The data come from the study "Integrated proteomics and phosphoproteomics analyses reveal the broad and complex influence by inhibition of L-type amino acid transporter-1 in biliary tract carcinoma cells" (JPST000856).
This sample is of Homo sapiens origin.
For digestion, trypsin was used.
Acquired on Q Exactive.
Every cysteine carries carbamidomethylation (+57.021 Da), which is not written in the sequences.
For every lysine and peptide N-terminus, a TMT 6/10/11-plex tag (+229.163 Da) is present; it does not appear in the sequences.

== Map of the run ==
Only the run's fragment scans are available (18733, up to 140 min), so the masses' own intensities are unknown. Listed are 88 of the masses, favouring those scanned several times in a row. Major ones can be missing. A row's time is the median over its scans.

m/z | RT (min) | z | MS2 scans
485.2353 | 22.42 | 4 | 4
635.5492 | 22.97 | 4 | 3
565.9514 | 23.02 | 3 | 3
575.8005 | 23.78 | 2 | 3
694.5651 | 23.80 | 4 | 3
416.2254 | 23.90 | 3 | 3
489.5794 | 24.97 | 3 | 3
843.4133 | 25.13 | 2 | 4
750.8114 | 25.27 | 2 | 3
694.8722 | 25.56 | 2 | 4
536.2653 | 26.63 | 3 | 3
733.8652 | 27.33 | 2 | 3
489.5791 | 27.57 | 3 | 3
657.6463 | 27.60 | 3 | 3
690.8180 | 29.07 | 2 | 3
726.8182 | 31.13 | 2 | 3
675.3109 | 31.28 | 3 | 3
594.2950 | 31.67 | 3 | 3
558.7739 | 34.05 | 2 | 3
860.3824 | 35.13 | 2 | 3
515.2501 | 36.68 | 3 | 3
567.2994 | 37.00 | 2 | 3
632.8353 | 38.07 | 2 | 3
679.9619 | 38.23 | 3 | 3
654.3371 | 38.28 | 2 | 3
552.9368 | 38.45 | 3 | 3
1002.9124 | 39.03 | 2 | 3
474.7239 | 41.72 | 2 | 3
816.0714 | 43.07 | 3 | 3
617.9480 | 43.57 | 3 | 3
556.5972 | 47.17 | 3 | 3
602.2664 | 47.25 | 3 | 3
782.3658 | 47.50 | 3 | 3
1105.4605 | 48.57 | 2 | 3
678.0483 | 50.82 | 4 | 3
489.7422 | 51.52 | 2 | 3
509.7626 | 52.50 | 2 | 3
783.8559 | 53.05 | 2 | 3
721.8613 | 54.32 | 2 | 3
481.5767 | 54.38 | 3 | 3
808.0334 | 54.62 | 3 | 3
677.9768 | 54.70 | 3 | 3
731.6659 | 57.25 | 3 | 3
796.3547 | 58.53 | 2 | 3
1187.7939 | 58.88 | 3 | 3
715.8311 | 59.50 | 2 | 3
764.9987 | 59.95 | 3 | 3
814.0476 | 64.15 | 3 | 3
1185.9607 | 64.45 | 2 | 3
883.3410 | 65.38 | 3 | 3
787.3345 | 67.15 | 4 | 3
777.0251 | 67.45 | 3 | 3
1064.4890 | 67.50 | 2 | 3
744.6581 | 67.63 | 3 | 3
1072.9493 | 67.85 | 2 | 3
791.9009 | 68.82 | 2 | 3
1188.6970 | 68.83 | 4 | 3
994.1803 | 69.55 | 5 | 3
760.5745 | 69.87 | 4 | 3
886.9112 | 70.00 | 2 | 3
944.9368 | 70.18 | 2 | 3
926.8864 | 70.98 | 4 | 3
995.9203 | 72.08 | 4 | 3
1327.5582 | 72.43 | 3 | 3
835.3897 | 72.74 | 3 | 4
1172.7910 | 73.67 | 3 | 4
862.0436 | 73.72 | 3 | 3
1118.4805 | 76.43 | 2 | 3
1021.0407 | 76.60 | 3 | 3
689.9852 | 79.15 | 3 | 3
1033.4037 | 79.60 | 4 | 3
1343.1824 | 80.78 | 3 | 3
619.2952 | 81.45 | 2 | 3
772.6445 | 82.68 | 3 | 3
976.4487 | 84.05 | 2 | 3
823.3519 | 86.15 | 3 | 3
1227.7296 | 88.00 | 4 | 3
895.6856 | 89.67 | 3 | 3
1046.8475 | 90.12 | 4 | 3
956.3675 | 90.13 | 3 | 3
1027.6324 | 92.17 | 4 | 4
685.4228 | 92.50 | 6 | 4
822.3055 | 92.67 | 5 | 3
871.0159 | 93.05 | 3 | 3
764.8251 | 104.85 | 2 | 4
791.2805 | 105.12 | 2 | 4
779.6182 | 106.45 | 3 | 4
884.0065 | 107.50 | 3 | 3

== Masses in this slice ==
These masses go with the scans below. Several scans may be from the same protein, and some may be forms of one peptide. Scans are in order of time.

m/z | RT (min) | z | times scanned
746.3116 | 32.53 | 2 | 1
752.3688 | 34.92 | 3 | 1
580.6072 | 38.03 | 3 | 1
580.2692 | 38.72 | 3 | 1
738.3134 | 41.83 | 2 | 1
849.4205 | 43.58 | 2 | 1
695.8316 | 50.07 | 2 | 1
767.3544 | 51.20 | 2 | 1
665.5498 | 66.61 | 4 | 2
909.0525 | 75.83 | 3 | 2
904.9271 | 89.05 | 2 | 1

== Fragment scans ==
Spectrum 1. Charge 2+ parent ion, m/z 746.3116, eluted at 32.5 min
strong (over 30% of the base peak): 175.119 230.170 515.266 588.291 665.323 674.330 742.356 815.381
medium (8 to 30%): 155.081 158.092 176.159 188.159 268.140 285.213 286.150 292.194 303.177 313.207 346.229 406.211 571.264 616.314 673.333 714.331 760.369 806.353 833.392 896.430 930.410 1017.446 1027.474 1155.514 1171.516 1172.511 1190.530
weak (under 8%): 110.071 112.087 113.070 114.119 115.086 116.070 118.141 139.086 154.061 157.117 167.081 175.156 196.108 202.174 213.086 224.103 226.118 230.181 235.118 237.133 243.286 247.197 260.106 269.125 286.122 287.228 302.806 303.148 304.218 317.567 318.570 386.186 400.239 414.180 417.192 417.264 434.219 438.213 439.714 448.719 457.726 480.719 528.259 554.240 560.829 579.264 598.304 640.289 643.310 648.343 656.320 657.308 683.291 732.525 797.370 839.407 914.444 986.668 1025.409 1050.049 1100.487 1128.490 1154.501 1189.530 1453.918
Assigned peaks: 175.119 y1 +R | 303.177 y2 +Q | 434.219 y3 +M | 588.291 y5 +PG | 579.264 b3 +M(+15.99)SD | 158.092 y1-NH3 | 286.150 y2-NH3 | 417.192 y3-NH3 | 571.264 y5-NH3 | 657.308 y6-H3PO4 | 714.331 y7-H3PO4 | 815.381 y8-H3PO4 | 930.410 y9-H3PO4 | 1017.446 y10-H3PO4 | 400.239 b2-CH4SO | 515.266 b3-CH4SO | 616.314 b4-CH4SO | 673.333 b5-CH4SO | 806.353 b6-H3PO4 | 286.122 internal PGM | 414.180 internal PGMQ | 112.087 R-NH3 immonium | 230.170 cleaved tag
Candidates:
#1 M(+15.99)SDTGS(+79.97)PGMQR: 98%
Source protein: Kinesin-like protein KIF1B (KIF1B, O60333)

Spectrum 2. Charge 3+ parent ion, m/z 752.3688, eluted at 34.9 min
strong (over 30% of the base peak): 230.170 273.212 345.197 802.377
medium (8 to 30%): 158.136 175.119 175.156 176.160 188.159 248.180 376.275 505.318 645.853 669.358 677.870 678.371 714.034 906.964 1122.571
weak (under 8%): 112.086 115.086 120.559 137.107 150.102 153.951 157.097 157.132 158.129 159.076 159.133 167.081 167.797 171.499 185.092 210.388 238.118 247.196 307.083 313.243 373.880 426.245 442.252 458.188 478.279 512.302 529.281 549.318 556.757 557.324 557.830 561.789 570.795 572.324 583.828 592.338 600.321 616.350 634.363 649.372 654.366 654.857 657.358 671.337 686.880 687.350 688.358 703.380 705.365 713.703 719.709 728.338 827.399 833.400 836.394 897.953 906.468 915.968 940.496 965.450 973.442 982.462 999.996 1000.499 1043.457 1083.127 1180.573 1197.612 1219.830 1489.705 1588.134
Assigned peaks: 376.275 y1 +K | 505.318 y2 +E | 634.363 y3 +E | 557.830 y7++ | 827.399 y13++ | 345.197 b1 +D | 442.252 b2 +P | 529.281 b3 +S | 600.321 b4 +A | 687.350 b5 +S | 616.350 y3-H2O | 549.318 y7-NH3++ | 592.338 y8-H3PO4++ | 677.870 y11-H3PO4++ | 572.324 a4 | 112.086 R-NH3 immonium | 230.170 cleaved tag | 678.371 y11-H3PO4++ iso1 | 688.358 b5 iso1
Candidates:
#1 DPSASNGGGS(+79.97)PARREEK as its M+2 isotope: 85%
Source protein: Vinexin (SORBS3, O60504)

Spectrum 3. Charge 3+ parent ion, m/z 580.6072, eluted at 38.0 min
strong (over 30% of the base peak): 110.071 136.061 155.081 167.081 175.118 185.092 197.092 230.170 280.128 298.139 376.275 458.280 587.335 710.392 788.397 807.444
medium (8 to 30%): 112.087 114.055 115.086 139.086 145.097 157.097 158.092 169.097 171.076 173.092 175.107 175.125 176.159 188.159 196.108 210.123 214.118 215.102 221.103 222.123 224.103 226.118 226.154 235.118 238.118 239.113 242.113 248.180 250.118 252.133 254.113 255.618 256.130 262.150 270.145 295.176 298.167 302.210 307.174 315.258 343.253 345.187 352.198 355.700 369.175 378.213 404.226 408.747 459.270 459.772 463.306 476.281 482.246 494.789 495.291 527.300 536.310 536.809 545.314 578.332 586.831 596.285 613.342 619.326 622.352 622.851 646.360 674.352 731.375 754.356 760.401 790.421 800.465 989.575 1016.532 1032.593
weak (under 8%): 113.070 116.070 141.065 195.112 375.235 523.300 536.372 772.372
Assigned peaks: 175.118 y1 +R | 262.150 y2 +S | 343.253 b1 +I | 458.280 b2 +D | 545.314 b3 +S | 674.352 b4 +E | 731.375 b5 +G | 788.397 b6 +G | 158.092 y1-NH3 | 345.187 y3-H3PO4 | 482.246 y4-H3PO4 | 596.285 y5-H3PO4 | 754.356 y7-H3PO4 | 527.300 b3-H2O | 315.258 a1 | 646.360 a4 | 760.401 a6 | 110.071 H immonium | 112.087 R-NH3 immonium | 230.170 cleaved tag
Candidates:
#1 IDSEGGVSANHT(+79.97)SR as its M+1 isotope: 80%
#2 IDSEGGVSANHTS(+79.97)R as its M+1 isotope: 10%
Localization is not certain.
Source protein: Peroxisomal multifunctional enzyme type 2 (HSD17B4, P51659)

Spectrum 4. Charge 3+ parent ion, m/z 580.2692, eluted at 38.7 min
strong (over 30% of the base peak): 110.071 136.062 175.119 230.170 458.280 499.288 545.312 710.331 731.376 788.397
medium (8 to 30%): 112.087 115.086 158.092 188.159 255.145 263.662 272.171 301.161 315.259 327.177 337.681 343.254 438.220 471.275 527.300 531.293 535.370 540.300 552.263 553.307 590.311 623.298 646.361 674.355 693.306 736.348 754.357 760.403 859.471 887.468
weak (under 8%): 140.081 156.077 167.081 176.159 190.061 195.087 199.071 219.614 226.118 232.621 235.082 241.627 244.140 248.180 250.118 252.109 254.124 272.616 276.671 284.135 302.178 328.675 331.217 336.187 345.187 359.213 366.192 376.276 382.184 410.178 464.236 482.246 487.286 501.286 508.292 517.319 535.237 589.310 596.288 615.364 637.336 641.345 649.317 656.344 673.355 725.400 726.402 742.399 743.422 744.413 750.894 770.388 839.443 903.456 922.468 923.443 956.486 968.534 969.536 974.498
Assigned peaks: 175.119 y1 +R | 343.254 b1 +I | 458.280 b2 +D | 545.312 b3 +S | 674.355 b4 +E | 731.376 b5 +G | 788.397 b6 +G | 887.468 b7 +V | 974.498 b8 +S | 158.092 y1-NH3 | 244.140 y2-H3PO4 | 345.187 y3-H3PO4 | 482.246 y4-H3PO4 | 241.627 y4-H3PO4++ | 596.288 y5-H3PO4 | 754.357 y7-H3PO4 | 527.300 b3-H2O | 656.344 b4-H2O | 770.388 b6-H2O | 956.486 b8-H2O | 315.259 a1 | 517.319 a3 | 646.361 a4 | 760.403 a6 | 859.471 a7 | 410.178 internal SANH | 110.071 H immonium | 112.087 R-NH3 immonium | 230.170 cleaved tag
Candidates:
#1 IDSEGGVSANHTS(+79.97)R: 90%
#2 IDSEGGVSANHT(+79.97)SR: 10%
Localization is not certain.
Source protein: Peroxisomal multifunctional enzyme type 2 (HSD17B4, P51659)

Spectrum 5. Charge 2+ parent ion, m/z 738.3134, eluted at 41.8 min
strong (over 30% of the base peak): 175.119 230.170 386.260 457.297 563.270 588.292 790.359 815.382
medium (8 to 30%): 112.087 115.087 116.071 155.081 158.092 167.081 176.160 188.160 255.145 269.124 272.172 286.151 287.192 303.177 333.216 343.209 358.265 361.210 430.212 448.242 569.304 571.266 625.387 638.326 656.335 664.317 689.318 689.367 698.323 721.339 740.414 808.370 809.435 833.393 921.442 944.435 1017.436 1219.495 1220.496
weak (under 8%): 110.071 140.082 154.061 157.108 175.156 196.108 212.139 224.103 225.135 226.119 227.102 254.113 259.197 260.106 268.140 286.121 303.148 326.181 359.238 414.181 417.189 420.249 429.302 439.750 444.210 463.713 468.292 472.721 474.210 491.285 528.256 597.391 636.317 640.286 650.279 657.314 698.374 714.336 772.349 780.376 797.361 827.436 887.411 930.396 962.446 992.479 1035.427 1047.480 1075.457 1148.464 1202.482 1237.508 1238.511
Against scan 1, the neutral mass is about 16.00 Da lighter. Shared peaks include scan 1's y1, y2 and y5. Moved by the same mass: scan 1's b3 to 563.270.
Assigned peaks: 175.119 y1 +R | 303.177 y2 +Q | 588.292 y5 +PGM | 361.210 b1 +M | 448.242 b2 +S | 563.270 b3 +D | 664.317 b4 +T | 721.339 b5 +G | 157.108 y1-H2O | 158.092 y1-NH3 | 286.151 y2-NH3 | 417.189 y3-NH3 | 474.210 y4-NH3 | 571.266 y5-NH3 | 657.314 y6-H3PO4 | 714.336 y7-H3PO4 | 815.382 y8-H3PO4 | 1017.436 y10-H3PO4 | 790.359 b6-H3PO4 | 887.411 b7-H3PO4 | 944.435 b8-H3PO4 | 333.216 a1 | 420.249 a2 | 286.121 internal PGM | 414.181 internal PGMQ | 112.087 R-NH3 immonium | 230.170 cleaved tag
Candidates:
#1 MSDTGS(+79.97)PGMQR: 99%
Source protein: Kinesin-like protein KIF1B (KIF1B, O60333)

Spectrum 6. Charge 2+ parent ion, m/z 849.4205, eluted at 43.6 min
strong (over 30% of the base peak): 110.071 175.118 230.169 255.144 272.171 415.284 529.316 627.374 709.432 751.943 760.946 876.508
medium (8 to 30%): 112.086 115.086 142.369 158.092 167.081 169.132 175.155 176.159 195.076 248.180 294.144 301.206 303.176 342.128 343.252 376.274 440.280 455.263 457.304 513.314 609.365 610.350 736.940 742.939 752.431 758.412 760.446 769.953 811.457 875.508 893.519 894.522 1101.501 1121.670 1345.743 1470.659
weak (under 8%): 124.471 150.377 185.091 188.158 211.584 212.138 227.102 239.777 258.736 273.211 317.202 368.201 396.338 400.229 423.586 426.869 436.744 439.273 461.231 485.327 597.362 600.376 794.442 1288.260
Assigned peaks: 175.118 y1 +R | 272.171 y2 +P | 400.229 y3 +Q | 513.314 y4 +L | 709.432 y6 +PV | 301.206 b1 +A | 457.304 b2 +R | 158.092 y1-NH3 | 255.144 y2-NH3 | 875.508 y8-H3PO4 | 440.280 b2-NH3 | 627.374 b4-H3PO4 | 273.211 a1 | 112.086 R-NH3 immonium | 230.169 cleaved tag
Candidates:
#1 ARST(+79.97)PS(+79.97)PVLQPR: 85%
#2 ARS(+79.97)TPS(+79.97)PVLQPR: 10%
Localization is not certain.
Source protein: Histone-lysine N-methyltransferase, H3 lysine-79 specific (DOT1L, Q8TEK3)

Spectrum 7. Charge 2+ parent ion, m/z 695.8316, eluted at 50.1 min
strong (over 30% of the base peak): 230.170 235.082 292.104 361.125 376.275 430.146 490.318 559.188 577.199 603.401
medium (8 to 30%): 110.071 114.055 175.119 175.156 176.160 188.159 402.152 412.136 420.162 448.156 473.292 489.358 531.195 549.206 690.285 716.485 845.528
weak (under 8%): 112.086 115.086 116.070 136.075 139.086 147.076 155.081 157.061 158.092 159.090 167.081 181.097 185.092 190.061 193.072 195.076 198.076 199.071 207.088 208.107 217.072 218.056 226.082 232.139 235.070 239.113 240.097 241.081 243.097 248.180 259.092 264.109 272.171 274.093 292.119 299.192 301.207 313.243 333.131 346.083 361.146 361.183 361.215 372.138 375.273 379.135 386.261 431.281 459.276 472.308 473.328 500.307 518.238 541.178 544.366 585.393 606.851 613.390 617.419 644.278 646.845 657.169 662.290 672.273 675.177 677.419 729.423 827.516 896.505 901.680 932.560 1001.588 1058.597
Assigned peaks: no ion series assigned
Candidates: no reliable match

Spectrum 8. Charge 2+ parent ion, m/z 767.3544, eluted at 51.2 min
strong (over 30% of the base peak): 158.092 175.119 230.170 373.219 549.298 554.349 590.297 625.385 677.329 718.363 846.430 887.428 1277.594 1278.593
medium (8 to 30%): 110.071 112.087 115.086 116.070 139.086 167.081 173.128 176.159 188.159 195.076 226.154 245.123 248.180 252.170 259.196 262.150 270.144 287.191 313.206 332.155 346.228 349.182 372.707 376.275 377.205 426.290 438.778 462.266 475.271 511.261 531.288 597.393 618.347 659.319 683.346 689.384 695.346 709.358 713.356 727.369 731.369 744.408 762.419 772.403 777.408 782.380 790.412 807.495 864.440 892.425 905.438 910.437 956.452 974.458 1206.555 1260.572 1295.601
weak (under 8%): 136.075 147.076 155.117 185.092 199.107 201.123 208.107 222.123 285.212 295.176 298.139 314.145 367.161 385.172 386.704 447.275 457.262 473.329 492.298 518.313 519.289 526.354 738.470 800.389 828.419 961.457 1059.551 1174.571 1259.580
Assigned peaks: 175.119 y1 +R | 262.150 y2 +S | 349.182 y3 +S | 462.266 y4 +L | 287.191 b1 +G | 475.271 b3 +ST | 590.297 b4 +D | 677.329 b5 +S | 790.412 b6 +L | 905.438 b7 +D | 158.092 y1-NH3 | 245.123 y2-NH3 | 332.155 y3-NH3 | 531.288 y5-H3PO4 | 846.430 y8-H3PO4 | 961.457 y9-H3PO4 | 457.262 b3-H2O | 659.319 b5-H2O | 772.403 b6-H2O | 887.428 b7-H2O | 974.458 b8-H3PO4 | 1174.571 b10-H3PO4 | 259.196 a1 | 346.228 a2 | 447.275 a3 | 762.419 a6 | 718.363 prec-H3PO4++ | 112.087 R-NH3 immonium | 230.170 cleaved tag
Candidates:
#1 GSTDSLDS(+79.97)LSSR: 85%
#2 GSTDS(+79.97)LDSLSSR: 15%
Localization is not certain.
Source protein: Neurabin-1 (PPP1R9A, Q9ULJ8)

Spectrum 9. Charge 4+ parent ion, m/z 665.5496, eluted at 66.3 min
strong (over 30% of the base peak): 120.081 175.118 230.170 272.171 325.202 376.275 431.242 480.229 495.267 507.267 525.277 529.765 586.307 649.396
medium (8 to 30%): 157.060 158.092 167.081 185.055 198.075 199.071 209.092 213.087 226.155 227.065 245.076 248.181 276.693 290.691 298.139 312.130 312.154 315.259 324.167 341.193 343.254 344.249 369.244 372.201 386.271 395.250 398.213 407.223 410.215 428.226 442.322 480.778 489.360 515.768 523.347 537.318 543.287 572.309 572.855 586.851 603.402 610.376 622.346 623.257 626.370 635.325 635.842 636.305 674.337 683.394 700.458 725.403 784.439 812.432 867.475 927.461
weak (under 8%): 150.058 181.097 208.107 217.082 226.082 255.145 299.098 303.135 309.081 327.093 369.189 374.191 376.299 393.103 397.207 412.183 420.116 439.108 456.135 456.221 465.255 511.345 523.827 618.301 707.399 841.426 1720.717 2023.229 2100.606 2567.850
Assigned peaks: 175.118 y1 +R | 272.171 y2 +P | 623.257 y5 +PSS(+79.97) | 312.130 y5++ | 386.271 b1 +R | 290.691 b3++ +PP | 374.191 b4++ +S(+79.97) | 480.229 b6++ +PD | 529.765 b7++ +V | 586.307 b8++ +I | 635.842 b9++ +V | 158.092 y1-NH3 | 255.145 y2-NH3 | 341.193 y3-H3PO4 | 428.226 y4-H3PO4 | 525.277 y5-H3PO4 | 649.396 b4-H3PO4 | 325.202 b4-H3PO4++ | 431.242 b6-H3PO4++ | 480.778 b7-H3PO4++ | 537.318 b8-H3PO4++ | 586.851 b9-H3PO4++ | 841.426 b13-H3PO4++ | 312.154 internal PDV | 230.170 cleaved tag
Candidates:
#1 RPPS(+79.97)PDVIVLS(+79.97)DNEQPSS(+79.97)PR: 95%
Source protein: Transcriptional repressor p66-alpha (GATAD2A, Q86YP4)

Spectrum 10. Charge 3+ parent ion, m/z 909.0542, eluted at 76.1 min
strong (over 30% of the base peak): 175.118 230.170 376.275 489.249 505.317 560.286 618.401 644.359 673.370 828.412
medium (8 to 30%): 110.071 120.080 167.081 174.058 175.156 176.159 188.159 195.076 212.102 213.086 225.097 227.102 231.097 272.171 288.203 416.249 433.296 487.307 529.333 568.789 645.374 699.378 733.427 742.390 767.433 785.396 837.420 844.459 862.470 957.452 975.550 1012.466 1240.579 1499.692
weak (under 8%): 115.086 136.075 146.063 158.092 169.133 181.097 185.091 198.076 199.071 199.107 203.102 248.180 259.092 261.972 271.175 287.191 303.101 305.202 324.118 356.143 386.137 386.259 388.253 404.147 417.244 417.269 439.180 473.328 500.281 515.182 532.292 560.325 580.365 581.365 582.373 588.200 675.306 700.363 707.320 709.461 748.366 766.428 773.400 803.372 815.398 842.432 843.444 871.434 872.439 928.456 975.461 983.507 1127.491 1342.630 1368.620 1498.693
Assigned peaks: 175.118 y1 +R | 272.171 y2 +P | 287.191 b1 +G | 560.286 b4 +TGD | 158.092 y1-NH3 | 417.269 a3 | 532.292 a4 | 230.170 cleaved tag
Candidates:
#1 GTGDNRRPSSTSGS(+79.97)DS(+79.97)EESRPR as its M+1 isotope: 10%
#2 GTGDNRRPSSTSGS(+79.97)DSEES(+79.97)RPR as its M+1 isotope: 5%
#3 GTGDNRRPSS(+79.97)TSGSDS(+79.97)EESRPR as its M+1 isotope: 5%
#4 GTGDNRRPSS(+79.97)TSGS(+79.97)DSEESRPR as its M+1 isotope: 5%
Localization is not certain.
Source protein: Tonsoku-like protein (TONSL, Q96HA7), if the peptide is right

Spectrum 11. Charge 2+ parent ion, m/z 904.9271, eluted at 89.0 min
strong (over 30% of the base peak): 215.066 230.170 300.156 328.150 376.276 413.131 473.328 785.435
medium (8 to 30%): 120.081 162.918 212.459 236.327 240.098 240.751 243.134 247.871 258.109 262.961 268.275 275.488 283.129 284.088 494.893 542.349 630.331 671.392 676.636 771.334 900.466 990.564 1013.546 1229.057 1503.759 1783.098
Assigned peaks: no ion series assigned
Candidates: no confident match

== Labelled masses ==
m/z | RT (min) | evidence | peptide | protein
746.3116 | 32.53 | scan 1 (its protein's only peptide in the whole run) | M(+15.99)SDTGS(+79.97)PGMQR | KIF1B (rests on one peptide)
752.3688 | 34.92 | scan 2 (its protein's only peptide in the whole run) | DPSASNGGGS(+79.97)PARREEK as its M+2 isotope | SORBS3 (rests on one peptide)
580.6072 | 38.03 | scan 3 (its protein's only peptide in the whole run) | IDSEGGVSANHT(+79.97)SR as its M+1 isotope (site uncertain) | HSD17B4 (rests on one peptide)
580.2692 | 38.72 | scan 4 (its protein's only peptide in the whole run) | IDSEGGVSANHTS(+79.97)R (site uncertain) | HSD17B4 (rests on one peptide)
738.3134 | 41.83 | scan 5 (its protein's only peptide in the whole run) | MSDTGS(+79.97)PGMQR | KIF1B (rests on one peptide)
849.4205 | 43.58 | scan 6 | ARST(+79.97)PS(+79.97)PVLQPR (site uncertain) | DOT1L
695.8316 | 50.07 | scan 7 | not assigned | -
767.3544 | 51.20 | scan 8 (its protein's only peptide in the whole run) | GSTDSLDS(+79.97)LSSR (site uncertain) | PPP1R9A (rests on one peptide)
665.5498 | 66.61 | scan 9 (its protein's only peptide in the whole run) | RPPS(+79.97)PDVIVLS(+79.97)DNEQPSS(+79.97)PR | GATAD2A (rests on one peptide)
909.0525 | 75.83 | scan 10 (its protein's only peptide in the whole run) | GTGDNRRPSSTSGS(+79.97)DS(+79.97)EESRPR as its M+1 isotope (only a guess) | TONSL, if the peptide is right (rests on one peptide)
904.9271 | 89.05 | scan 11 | not assigned | -